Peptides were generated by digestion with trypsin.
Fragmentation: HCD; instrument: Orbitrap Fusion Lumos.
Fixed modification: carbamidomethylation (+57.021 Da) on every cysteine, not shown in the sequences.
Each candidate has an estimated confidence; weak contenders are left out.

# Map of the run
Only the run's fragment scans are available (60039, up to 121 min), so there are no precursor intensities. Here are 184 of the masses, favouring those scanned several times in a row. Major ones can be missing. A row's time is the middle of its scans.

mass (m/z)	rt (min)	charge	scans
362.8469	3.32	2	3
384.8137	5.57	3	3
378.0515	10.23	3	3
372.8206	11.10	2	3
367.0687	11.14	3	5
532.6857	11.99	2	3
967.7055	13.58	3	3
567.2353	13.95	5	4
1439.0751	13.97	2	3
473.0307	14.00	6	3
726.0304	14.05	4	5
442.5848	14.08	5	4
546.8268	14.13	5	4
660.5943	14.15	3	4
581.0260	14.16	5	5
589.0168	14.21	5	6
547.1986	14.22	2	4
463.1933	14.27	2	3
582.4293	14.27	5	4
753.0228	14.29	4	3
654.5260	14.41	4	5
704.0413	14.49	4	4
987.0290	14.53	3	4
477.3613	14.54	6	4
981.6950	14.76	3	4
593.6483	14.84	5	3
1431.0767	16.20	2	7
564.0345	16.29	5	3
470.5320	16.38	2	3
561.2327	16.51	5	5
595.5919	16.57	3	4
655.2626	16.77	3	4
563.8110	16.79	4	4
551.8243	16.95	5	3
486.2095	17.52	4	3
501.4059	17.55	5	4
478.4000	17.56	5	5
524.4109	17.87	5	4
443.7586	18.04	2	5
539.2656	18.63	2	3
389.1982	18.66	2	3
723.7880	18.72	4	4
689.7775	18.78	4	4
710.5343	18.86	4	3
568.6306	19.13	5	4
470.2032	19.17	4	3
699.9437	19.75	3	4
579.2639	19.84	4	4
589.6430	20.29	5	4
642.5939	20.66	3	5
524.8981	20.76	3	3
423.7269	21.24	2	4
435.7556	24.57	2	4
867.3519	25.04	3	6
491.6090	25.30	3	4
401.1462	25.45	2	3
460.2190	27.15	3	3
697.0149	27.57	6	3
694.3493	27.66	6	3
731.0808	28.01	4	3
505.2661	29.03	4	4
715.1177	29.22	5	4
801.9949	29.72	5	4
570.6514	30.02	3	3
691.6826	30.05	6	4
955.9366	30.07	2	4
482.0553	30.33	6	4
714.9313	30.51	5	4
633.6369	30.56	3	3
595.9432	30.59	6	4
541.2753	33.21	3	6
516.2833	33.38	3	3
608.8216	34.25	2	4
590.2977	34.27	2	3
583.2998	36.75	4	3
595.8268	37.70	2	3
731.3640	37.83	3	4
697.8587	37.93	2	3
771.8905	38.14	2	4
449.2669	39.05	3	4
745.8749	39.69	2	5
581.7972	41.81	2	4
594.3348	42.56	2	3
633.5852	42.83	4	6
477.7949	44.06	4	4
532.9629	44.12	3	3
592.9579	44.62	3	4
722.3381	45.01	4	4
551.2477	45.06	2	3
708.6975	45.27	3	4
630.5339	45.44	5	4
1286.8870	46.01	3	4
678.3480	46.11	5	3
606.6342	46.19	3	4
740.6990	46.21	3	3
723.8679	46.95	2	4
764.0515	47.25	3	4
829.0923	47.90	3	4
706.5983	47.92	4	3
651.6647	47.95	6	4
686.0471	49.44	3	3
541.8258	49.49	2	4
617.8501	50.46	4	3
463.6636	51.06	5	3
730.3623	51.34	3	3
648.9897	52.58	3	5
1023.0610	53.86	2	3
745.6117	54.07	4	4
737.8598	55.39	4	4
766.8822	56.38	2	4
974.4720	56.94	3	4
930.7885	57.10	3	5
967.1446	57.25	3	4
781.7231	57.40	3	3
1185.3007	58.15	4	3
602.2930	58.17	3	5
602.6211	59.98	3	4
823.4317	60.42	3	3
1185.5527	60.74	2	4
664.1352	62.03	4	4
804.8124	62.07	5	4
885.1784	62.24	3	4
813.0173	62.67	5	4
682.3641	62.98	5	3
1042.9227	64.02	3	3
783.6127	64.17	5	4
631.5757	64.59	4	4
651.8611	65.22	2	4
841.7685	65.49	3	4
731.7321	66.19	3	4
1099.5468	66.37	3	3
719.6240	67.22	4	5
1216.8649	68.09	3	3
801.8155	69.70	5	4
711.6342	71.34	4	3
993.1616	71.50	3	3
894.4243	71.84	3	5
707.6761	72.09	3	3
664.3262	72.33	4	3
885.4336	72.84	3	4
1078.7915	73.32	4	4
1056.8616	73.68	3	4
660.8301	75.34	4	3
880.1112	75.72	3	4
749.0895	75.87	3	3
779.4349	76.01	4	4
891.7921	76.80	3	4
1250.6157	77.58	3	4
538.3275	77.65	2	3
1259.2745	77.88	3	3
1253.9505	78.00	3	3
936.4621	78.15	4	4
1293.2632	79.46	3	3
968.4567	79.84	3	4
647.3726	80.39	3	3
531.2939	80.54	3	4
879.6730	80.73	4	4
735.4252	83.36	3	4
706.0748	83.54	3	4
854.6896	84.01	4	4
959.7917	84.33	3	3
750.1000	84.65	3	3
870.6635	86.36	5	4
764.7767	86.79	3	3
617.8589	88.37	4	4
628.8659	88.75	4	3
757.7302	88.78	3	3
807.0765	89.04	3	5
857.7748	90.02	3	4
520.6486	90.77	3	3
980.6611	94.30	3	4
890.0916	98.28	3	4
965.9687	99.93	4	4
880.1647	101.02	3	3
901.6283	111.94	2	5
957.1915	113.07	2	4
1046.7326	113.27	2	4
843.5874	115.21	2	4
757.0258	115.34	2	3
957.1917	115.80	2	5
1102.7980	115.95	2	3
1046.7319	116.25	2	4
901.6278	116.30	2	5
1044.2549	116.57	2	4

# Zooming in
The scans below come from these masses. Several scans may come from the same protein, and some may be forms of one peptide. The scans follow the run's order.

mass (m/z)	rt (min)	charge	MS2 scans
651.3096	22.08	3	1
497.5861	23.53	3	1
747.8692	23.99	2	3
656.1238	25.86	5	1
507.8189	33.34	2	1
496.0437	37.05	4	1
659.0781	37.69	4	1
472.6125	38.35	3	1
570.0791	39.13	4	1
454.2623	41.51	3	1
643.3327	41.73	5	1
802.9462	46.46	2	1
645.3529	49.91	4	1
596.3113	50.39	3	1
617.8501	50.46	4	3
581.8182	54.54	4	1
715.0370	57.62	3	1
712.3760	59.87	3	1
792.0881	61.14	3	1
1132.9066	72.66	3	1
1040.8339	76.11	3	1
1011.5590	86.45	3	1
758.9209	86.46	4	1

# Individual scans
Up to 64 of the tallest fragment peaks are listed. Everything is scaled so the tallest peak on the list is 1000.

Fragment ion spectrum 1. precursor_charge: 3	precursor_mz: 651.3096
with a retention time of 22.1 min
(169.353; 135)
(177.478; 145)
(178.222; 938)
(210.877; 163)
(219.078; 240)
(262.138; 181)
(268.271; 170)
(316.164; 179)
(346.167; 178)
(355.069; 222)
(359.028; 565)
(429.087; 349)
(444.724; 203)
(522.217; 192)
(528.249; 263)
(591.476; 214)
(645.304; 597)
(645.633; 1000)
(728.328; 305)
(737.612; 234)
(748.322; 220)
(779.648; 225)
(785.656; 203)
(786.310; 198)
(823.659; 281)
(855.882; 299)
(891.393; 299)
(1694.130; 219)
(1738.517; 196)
Fragment matches: y4 at 528.249, y6 +AE at 728.328, y7 +Y at 891.393, y13++ at 748.322, y15++ +SK at 855.882, p-H2O+++ at 645.304, p-NH3+++ at 645.633
Candidates, best first:
1. QLSKAEAEGFYAEHSER, strong, 90%

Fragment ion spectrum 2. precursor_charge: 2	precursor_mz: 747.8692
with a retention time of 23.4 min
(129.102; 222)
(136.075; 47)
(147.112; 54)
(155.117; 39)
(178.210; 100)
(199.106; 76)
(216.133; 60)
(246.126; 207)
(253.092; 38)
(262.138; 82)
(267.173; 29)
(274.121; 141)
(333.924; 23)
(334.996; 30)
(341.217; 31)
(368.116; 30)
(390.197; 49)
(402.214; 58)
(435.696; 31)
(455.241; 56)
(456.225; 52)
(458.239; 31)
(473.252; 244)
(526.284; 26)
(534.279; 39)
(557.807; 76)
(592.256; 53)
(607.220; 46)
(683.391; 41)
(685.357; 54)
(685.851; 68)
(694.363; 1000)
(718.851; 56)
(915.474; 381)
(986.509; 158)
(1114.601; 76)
Fragment matches: y1 +K at 147.112, y2 +D at 262.138, y3 +Q at 390.197, y1-H2O at 129.102, immonium Y at 136.075
Candidates, best first:
1. DLELAAEYVTQDK, very weak, 30%

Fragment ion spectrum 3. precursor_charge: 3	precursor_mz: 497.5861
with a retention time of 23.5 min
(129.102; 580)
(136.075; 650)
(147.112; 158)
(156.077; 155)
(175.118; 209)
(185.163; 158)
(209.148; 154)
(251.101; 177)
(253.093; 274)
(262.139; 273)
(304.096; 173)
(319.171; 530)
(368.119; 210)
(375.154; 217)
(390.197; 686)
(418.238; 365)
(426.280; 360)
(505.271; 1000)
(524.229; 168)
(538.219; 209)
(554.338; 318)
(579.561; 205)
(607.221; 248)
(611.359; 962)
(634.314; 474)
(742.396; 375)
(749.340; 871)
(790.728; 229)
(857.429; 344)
Fragment matches: y1 +R at 175.118, y3 +SG at 319.171, y4 +V at 418.238, y5 +S at 505.271, y6 +E at 634.314, y7 +D at 749.340, b4 at 426.280, b5 +Q at 554.338, b6 +G at 611.359, b7 +M at 742.396, b8 +D at 857.429, y10-H2O++ at 524.229, internal-GMD at 304.096
Candidates, best first:
1. RGLVQGMDESVSGR, very strong, 99%

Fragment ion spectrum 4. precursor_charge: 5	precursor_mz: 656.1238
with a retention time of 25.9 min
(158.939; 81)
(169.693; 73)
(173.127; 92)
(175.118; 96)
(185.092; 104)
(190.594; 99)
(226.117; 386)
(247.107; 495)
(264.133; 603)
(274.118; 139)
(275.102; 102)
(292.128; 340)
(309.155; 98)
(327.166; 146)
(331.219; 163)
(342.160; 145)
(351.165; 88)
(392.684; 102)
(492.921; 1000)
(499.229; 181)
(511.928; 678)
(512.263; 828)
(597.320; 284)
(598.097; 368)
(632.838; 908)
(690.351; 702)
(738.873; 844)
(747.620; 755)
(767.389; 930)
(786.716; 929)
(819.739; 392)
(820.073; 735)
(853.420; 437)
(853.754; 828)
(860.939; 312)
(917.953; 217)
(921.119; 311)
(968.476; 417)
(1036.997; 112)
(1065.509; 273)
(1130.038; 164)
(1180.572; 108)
Fragment matches: y1 +R at 175.118, y2 +R at 331.219, y9++ at 597.320, y10++ +A at 632.838, y11++ +D at 690.351, y12++ +P at 738.873, y12+++ at 492.921, y13++ +G at 767.389, y13+++ at 511.928, y16++ +DSV at 917.953, y17++ +T at 968.476, y18++ +H at 1036.997, y19++ +G at 1065.509, y20++ +E at 1130.038, y21+++ +V at 786.716, y22+++ +V at 819.739, y23+++ +T at 853.420, b2 +QY at 292.128, b2-H2O at 274.118, b2-NH3 at 275.102, b4-H2O at 499.229, a2 at 264.133, internal-PQ at 226.117, internal-PQT-H2O at 309.155, internal-PQT at 327.166, y13+++ iso1 at 512.263, y22+++ iso1 at 820.073, y23+++ iso1 at 853.754
Candidates, best first:
1. QYPQTTTVVEGHTDSVGPDAYNQKLSERR, very strong, 99%

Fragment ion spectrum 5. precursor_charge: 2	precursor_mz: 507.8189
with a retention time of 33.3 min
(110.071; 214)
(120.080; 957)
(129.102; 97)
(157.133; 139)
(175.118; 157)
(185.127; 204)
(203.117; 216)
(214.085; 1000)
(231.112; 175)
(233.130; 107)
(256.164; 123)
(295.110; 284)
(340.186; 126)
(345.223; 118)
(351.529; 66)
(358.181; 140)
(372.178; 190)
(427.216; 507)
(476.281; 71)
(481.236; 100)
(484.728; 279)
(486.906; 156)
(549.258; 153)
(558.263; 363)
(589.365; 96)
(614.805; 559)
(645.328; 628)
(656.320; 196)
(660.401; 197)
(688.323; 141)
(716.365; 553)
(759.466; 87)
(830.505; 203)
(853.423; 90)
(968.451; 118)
Fragment matches: y1 +R at 175.118, y4 +TVT at 476.281, y5 +L at 589.365, y6 +A at 660.401, y7 +V at 759.466, y8 +A at 830.505, b2 +IA at 185.127, b3 +A at 256.164, a2 at 157.133
Candidates, best first:
1. IAAVALTVTR, strong, 90%
Looks chimeric with: FM[Oxidation]IFDHAGNEVAR, charge 3, m/z 508.24; its peaks: b2 at 295.110, y3 at 345.223, y6 at 645.328, y7 at 716.365, y8 at 853.423, y9 at 968.451

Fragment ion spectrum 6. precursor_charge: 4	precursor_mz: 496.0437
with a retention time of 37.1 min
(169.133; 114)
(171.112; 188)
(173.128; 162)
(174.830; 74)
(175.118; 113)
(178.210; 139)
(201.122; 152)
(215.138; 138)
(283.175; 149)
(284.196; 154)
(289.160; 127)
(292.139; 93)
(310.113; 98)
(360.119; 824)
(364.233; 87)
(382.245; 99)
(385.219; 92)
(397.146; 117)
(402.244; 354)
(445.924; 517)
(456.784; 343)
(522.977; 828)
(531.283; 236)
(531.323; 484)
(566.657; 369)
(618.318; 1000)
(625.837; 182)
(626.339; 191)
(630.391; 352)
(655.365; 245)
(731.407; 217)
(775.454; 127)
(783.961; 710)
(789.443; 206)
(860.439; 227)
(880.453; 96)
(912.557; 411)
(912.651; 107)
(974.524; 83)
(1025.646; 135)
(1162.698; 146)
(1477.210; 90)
Fragment matches: y1 +R at 175.118, y5 at 531.323, y6 +V at 630.391, y9 +PGK at 912.557, y9++ at 456.784, y10 +L at 1025.646, y11 +H at 1162.698, y15++ at 783.961, y15+++ at 522.977, y16+++ +M at 566.657, b2 +IG at 171.112, b3 +I at 284.196, y15-NH3++ at 775.454, internal-PGK at 283.175, internal-PGH at 292.139, internal-IHL at 364.233, internal-PGKV at 382.245, internal-PGHIHL at 655.365
Candidates, best first:
1. IGIMPGHIHLPGKVGIVSR, very strong, 99%
Looks chimeric with: HGDSLKEIKIEISELNR, charge 4, m/z 496.02; its peaks: y2 at 289.160, b3 at 310.113, b4 at 397.146, y3 at 402.244, y4 at 531.283, y5 at 618.318, y7 at 860.439, b8 at 880.453

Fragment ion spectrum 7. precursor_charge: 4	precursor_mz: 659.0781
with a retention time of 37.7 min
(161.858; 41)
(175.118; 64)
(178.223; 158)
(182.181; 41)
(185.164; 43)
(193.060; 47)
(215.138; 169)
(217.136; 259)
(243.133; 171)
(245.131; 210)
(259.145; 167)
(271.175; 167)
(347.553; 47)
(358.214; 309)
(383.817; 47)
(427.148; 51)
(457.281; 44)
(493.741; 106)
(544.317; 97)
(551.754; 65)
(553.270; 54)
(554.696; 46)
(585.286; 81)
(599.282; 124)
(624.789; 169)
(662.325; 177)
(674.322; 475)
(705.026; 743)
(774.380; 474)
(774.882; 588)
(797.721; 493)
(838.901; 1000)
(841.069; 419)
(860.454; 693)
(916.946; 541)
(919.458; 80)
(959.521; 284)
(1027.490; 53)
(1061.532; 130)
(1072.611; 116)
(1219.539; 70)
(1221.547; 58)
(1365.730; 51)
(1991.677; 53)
Fragment matches: y1 +R at 175.118, y4++ +GER at 259.145, y11++ at 662.325, y18+++ at 705.026, y20+++ +YD at 797.721, b2 +IE at 243.133, b10++ at 599.282, a2 at 215.138
Candidates, best first:
1. IEYDPNRTAHIALLCYADGERR, strong, 90%

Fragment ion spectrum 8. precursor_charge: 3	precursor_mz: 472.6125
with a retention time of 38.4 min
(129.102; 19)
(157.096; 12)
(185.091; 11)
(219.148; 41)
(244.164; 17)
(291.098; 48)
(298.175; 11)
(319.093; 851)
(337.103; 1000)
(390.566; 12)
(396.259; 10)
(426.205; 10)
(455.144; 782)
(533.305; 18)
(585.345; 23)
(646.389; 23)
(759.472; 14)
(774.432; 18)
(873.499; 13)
Fragment matches: y7 at 774.432, y8 +V at 873.499, y11++ +PAK at 585.345, y11+++ at 390.566, y1-H2O at 129.102, a2 at 219.148
Candidates, best first:
1. FVPAKVLTDAINK, strong, 90%
Looks chimeric with: SPIIAAFPK, charge 2, m/z 472.28; its peaks: b2 at 185.091, y2 at 244.164, b3 at 298.175, y5 at 533.305, y6 at 646.389, y7 at 759.472

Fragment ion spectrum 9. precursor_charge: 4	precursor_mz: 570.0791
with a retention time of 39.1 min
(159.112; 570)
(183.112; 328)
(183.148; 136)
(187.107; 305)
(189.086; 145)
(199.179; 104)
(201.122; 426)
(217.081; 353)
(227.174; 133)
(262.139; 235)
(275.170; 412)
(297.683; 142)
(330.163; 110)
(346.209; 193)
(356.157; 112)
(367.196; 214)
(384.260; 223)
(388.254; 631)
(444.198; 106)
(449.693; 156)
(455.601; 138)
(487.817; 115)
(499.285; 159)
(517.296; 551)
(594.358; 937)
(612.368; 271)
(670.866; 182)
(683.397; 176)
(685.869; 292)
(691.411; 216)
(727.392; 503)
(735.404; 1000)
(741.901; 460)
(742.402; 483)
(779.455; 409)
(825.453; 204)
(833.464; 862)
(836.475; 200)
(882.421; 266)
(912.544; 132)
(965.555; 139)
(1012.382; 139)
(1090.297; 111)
Fragment matches: y3 +GAK at 275.170, y4 +L at 388.254, y5 +E at 517.296, y13++ at 685.869, y14++ +V at 735.404, y16++ +PV at 833.464, b6 at 612.368, y5-H2O at 499.285, b4-H2O at 367.196, b6-H2O at 594.358, b6-H2O++ at 297.683, b7-H2O at 691.411, b7-H2O++ at 346.209, b15-H2O++ at 779.455, b16-H2O++ at 836.475, a2 at 201.122, internal-VGVK at 384.260
Candidates, best first:
1. EVGVKVPVVVRLEGNNAELGAK, strong, 90%

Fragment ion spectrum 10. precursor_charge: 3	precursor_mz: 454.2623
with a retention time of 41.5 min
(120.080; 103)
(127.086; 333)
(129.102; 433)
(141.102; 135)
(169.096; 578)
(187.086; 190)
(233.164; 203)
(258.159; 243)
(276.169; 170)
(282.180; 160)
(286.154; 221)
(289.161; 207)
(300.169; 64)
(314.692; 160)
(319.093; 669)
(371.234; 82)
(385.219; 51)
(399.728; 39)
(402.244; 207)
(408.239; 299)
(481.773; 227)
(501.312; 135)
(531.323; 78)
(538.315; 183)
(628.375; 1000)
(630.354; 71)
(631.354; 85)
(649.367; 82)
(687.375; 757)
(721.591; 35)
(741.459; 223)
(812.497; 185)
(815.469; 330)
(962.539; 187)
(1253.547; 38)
Fragment matches: y3 +GGR at 289.161, y4 +I at 402.244, y5 +V at 501.312, y6 +E at 630.354, y7 +G at 687.375, y8 +K at 815.469, y8++ at 408.239, y9 +F at 962.539, y9++ at 481.773, y10++ +I at 538.315, y11++ +W at 631.354, b2 +VW at 286.154, y4-NH3 at 385.219, y8-NH3++ at 399.728, a2 at 258.159, internal-FK at 276.169, internal-WI at 300.169, immonium F at 120.080
Candidates, best first:
1. VWIFKGEVIGGR, very strong, 99%

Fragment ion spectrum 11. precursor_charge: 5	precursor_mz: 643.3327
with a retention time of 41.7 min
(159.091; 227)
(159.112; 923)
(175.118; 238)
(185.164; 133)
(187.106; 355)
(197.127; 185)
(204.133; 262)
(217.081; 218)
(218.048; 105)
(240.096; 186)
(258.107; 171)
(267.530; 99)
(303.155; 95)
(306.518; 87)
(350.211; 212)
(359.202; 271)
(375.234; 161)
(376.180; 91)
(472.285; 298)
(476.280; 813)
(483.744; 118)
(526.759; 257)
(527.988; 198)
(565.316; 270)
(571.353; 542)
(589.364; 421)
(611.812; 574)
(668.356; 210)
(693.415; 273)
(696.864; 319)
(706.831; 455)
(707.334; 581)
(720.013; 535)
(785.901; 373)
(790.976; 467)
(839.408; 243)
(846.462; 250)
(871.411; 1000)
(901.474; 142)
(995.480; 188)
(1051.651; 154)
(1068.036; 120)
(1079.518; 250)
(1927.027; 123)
Fragment matches: y1 +R at 175.118, y3 +SL at 375.234, y4 +T at 476.280, y5 +L at 589.364, y7 +EQ at 846.462, b9++ at 526.759, b11++ +IG at 611.812, b12++ +L at 668.356, b13++ +G at 696.864, y5-H2O at 571.353, y6-H2O++ at 350.211, a2 at 185.164
Candidates, best first:
1. VIHVYTHDSIGLGEDGPTHQPIEQLTSLR, strong, 90%

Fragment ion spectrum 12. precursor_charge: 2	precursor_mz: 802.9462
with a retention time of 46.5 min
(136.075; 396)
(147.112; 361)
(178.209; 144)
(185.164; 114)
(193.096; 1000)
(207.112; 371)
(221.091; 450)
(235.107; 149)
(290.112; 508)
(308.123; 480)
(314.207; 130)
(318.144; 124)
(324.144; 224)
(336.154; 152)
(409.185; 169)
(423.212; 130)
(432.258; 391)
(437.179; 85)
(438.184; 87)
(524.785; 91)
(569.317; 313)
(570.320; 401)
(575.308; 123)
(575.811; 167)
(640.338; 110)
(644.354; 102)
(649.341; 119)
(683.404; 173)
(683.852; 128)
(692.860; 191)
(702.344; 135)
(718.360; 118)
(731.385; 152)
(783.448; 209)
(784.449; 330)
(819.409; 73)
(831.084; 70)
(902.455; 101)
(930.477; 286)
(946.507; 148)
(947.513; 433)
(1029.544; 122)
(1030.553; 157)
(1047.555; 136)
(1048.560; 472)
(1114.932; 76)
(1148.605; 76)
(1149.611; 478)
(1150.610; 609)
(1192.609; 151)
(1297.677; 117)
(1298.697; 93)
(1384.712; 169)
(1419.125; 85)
Fragment matches: y5 at 644.354, y6 +S at 731.385, y8 +QA at 930.477, y9 +V at 1029.544, y10 +Y at 1192.609, b3 +LVT at 314.207, a2 at 185.164, immonium Y at 136.075, y9 iso1 at 1030.553
Candidates, best first:
1. LVTVYVQASPLVCR, strong, 90%

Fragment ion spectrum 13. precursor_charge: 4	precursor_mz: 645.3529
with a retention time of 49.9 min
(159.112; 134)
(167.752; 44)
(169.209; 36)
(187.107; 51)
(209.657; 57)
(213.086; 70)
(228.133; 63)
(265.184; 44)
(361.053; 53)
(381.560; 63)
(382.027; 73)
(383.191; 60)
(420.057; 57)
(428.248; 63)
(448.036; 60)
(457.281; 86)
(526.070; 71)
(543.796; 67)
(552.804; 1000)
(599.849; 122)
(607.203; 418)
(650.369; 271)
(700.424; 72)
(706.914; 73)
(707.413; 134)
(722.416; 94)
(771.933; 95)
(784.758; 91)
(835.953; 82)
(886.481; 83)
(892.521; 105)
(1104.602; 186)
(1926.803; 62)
Fragment matches: y7++ at 457.281, y10++ +GID at 599.849, y11++ +T at 650.369, y12++ +I at 706.914, y14++ +EE at 835.953, y15++ +T at 886.481, b2 +VQ at 228.133
Candidates, best first:
1. VQVEHTITEEITGIDIVREQIR, strong, 90%

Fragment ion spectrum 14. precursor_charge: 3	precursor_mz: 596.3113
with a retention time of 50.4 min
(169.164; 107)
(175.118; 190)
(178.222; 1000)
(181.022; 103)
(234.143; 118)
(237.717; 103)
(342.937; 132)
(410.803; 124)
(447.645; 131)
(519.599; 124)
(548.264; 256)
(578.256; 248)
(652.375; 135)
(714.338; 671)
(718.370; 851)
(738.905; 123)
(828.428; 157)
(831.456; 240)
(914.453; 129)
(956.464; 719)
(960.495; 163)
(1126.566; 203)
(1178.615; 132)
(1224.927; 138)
Fragment matches: y2 +SK at 234.143, y5 +NEA at 548.264, y7 +GL at 718.370, y8 +L at 831.456, y9 +Q[Deamidated] at 960.495, b6 at 714.338, b8 +IQ[Deamidated] at 956.464, b10 +LG at 1126.566
Candidates, best first:
1. DIREEAIQ[Deamidated]LGLNEASK, strong, 90%

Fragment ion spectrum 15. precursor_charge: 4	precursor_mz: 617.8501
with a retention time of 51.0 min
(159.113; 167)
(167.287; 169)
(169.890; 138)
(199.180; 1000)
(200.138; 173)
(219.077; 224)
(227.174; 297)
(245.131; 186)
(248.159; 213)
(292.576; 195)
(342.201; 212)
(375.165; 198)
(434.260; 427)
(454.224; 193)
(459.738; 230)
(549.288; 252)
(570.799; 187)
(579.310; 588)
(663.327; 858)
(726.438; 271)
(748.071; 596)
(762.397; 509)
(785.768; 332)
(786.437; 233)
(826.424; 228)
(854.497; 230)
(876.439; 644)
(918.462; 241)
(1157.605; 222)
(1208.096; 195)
Fragment matches: y2 +TK at 248.159, y4 +SV at 434.260, y5 +D at 549.288, y6 +N at 663.327, y7 +V at 762.397, y8 +N at 876.439, y11 +PAI at 1157.605, y11++ at 579.310, y21+++ at 748.071, y22+++ +L at 785.768, b2 +LL at 227.174, b3 +D at 342.201, y11-NH3++ at 570.799, a2 at 199.180, internal-AK at 200.138, internal-ML at 245.131
Candidates, best first:
1. LLDMLAKGELKVPAINVNDSVTK, strong, 90%

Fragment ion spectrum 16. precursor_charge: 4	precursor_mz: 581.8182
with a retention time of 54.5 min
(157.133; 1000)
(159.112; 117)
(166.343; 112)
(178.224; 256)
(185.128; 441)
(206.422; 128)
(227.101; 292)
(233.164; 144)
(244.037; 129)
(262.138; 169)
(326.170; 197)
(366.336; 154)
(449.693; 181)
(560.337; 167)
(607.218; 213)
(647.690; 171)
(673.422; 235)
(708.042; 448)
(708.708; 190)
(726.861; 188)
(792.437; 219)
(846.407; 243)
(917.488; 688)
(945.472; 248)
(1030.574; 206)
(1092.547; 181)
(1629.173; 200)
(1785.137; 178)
Fragment matches: y3++ +VAK at 159.112, y5 +DK at 560.337, y6 +I at 673.422, y8 +DE at 917.488, y9 +I at 1030.574, y14++ at 792.437, b2 +AL at 185.128, a2 at 157.133
Candidates, best first:
1. ALEAVEQHGIVFIDEIDKVAK, strong, 90%

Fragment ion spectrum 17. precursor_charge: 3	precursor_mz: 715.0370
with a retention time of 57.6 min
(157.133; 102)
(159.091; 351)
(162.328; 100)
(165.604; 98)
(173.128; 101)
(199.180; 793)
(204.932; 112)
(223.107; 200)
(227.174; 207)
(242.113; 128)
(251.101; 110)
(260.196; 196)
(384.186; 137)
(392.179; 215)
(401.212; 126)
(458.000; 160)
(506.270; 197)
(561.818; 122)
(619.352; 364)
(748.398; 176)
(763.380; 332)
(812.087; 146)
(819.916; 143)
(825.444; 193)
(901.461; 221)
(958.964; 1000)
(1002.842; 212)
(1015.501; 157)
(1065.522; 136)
Fragment matches: y2 +LK at 260.196, y4 +MD at 506.270, y13++ at 763.380, y14++ +L at 819.916, y15++ +Y at 901.461, y16++ +D at 958.964, y17++ +I at 1015.501, b2 +LI at 227.174, a2 at 199.180, internal-IDY at 392.179
Candidates, best first:
1. LIDYLVDEFKKESGMDLK, strong, 90%

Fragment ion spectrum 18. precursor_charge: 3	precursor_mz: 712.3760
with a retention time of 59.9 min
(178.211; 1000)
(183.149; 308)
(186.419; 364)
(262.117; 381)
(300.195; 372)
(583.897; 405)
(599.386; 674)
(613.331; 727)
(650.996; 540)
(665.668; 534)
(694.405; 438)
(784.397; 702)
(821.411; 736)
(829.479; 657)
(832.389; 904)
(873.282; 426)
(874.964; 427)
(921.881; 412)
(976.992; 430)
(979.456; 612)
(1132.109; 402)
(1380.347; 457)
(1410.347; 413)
Fragment matches: y5 at 599.386, y5++ at 300.195, y7 +ET at 829.479, b7 at 832.389, b8 +F at 979.456
Candidates, best first:
1. RFLDENGFLDVETPILTR, weak, 60%

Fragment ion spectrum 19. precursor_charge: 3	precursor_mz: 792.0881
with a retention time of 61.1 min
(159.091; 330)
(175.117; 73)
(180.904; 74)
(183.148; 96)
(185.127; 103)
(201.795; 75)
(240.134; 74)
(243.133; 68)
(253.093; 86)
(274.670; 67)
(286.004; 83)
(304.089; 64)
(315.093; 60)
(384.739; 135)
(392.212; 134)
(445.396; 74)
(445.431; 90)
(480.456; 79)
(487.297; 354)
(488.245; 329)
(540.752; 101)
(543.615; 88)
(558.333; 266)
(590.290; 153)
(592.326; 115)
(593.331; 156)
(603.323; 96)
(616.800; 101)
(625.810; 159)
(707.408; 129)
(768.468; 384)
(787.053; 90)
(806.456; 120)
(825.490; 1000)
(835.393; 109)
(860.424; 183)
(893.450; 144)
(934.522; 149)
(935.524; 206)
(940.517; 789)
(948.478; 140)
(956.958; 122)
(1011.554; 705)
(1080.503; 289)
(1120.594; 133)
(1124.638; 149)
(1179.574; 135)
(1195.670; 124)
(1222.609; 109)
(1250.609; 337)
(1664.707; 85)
Fragment matches: y1 +R at 175.117, y5 at 487.297, y6 +A at 558.333, y8 +PL at 768.468, y8++ at 384.739, y9 +G at 825.490, y10 +D at 940.517, y11 +A at 1011.554, y12 +I at 1124.638, y13 +A at 1195.670, b5 at 603.323, b7 +E[Methyl]N at 860.424, b9 +YG at 1080.503, b9++ at 540.752, b10 +V at 1179.574, b10++ at 590.290, b11 +A at 1250.609, b11++ at 625.810, b11-H2O++ at 616.800, a11 at 1222.609, internal-AI at 185.127
Candidates, best first:
1. GREFLE[Methyl]NYGVAIADGPLAGLAAR, moderate, 80%
2. GR[Methyl]EFLENYGVAIADGPLAGLAAR, very weak, 5%
These differ only in where the modification sits.

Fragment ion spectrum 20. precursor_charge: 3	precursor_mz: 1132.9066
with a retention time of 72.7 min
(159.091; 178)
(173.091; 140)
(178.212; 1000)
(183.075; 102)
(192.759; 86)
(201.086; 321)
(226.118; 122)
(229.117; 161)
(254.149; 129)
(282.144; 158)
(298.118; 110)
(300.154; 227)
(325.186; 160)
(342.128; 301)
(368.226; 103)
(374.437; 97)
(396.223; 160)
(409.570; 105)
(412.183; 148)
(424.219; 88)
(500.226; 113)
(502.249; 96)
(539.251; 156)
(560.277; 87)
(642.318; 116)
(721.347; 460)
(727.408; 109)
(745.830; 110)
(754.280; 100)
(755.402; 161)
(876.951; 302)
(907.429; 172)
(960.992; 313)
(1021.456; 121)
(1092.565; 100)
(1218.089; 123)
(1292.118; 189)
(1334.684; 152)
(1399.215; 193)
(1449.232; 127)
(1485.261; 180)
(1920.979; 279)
Fragment matches: y16++ at 876.951, y18 +PA at 1920.979, y18++ at 960.992, y25++ at 1334.684, y28++ +TGA at 1449.232, b2 +EA at 201.086, b3 +V at 300.154, b2-H2O at 183.075, b3-H2O at 282.144, a2 at 173.091
Candidates, best first:
1. EAVEATGADASVIYVPAPFCKDSILEAAFGGIK, weak, 60%

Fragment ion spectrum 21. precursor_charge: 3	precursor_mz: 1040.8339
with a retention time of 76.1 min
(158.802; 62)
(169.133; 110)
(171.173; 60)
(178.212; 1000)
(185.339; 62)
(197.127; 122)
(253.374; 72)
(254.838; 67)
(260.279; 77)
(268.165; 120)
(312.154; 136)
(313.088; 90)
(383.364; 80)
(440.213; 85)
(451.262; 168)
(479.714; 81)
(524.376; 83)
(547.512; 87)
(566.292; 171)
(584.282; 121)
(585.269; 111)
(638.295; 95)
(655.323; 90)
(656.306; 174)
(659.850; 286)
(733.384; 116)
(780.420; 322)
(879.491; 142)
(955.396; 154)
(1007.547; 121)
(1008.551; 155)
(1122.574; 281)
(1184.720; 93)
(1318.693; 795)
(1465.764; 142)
Fragment matches: y3 +YLR at 451.262, y4 +D at 566.292, y6 +TL at 780.420, y7 +V at 879.491, y8 +Q at 1007.547, y9 +D at 1122.574, y11 +PV at 1318.693, y11++ at 659.850, y12 +F at 1465.764, y12++ at 733.384, b3-H2O at 268.165, b6-H2O at 584.282, b6-NH3 at 585.269, b7-H2O at 655.323, b7-NH3 at 656.306, internal-PV-CO at 169.133, internal-PV at 197.127, internal-PVD at 312.154, internal-PVDQ at 440.213
Candidates, best first:
1. ATIANMAPEYGATCGFFPVDQVTLDYLR, strong, 90%

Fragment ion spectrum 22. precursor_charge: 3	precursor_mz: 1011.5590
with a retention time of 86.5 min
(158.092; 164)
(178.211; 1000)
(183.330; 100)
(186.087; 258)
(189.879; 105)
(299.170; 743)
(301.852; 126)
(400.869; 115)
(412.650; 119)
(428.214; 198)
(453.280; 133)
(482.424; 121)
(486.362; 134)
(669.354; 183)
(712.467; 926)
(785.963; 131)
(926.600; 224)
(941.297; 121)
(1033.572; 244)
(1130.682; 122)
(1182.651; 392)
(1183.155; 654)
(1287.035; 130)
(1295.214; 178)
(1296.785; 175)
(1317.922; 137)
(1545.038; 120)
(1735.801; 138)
Fragment matches: y7 at 712.467, y9 +TL at 926.600, y13 at 1296.785, y20++ at 1033.572, y23++ +GQI at 1182.651, b2 +NA at 186.087, b3 +L at 299.170, b4 +E at 428.214, b6 +QL at 669.354, a2 at 158.092, internal-PGIGK at 453.280, y23++ iso1 at 1183.155
Candidates, best first:
1. NALEQLGQIVADQLENGAEITLPGIGKLK, strong, 90%

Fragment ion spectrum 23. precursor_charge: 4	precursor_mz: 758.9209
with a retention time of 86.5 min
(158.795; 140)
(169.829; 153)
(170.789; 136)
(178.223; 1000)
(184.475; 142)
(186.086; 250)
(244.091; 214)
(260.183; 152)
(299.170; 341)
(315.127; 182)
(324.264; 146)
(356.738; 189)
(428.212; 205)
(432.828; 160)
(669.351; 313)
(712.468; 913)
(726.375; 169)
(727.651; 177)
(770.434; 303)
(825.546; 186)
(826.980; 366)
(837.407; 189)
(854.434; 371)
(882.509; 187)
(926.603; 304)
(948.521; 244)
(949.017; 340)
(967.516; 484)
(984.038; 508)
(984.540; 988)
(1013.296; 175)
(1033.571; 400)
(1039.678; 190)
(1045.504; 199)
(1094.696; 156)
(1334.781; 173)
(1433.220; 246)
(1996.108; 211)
The same neutral mass as scan 22, at another charge and at about the same time. Shared peaks include that scan's b2, b3, b4, b6, y7, y9 and y20++.
Fragment matches: y7 at 712.468, y7++ at 356.738, y8 +L at 825.546, y9 +T at 926.603, y10 +I at 1039.678, y15++ at 770.434, y16++ +L at 826.980, y18++ +DQ at 948.521, y19++ +A at 984.038, y20++ +V at 1033.571, b2 +NA at 186.086, b3 +L at 299.170, b4 +E at 428.212, b6 +QL at 669.351, b7 +G at 726.375, b8 +Q at 854.434, b9 +I at 967.516, b8-NH3 at 837.407, internal-DQ at 244.091, internal-ADQ at 315.127, y18++ iso1 at 949.017, y19++ iso1 at 984.540
Candidates, best first:
1. NALEQLGQIVADQLENGAEITLPGIGKLK, very strong, 99%

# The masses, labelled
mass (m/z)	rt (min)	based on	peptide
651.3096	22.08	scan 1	QLSKAEAEGFYAEHSER
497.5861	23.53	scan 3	RGLVQGMDESVSGR
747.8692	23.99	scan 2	DLELAAEYVTQDK (only a guess)
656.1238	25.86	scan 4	QYPQTTTVVEGHTDSVGPDAYNQKLSERR
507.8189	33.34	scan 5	IAAVALTVTR
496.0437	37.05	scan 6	IGIMPGHIHLPGKVGIVSR
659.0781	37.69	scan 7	IEYDPNRTAHIALLCYADGERR
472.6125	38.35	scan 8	FVPAKVLTDAINK
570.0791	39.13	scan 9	EVGVKVPVVVRLEGNNAELGAK
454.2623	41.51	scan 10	VWIFKGEVIGGR
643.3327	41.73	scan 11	VIHVYTHDSIGLGEDGPTHQPIEQLTSLR
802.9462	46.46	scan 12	LVTVYVQASPLVCR
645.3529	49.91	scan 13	VQVEHTITEEITGIDIVREQIR
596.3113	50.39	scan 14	DIREEAIQ[Deamidated]LGLNEASK
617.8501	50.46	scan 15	LLDMLAKGELKVPAINVNDSVTK
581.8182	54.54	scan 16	ALEAVEQHGIVFIDEIDKVAK
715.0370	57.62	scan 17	LIDYLVDEFKKESGMDLK
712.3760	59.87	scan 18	RFLDENGFLDVETPILTR (uncertain)
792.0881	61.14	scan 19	GREFLE[Methyl]NYGVAIADGPLAGLAAR (site uncertain)
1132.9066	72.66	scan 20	EAVEATGADASVIYVPAPFCKDSILEAAFGGIK (uncertain)
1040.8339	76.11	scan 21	ATIANMAPEYGATCGFFPVDQVTLDYLR
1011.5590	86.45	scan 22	NALEQLGQIVADQLENGAEITLPGIGKLK
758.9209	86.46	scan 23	NALEQLGQIVADQLENGAEITLPGIGKLK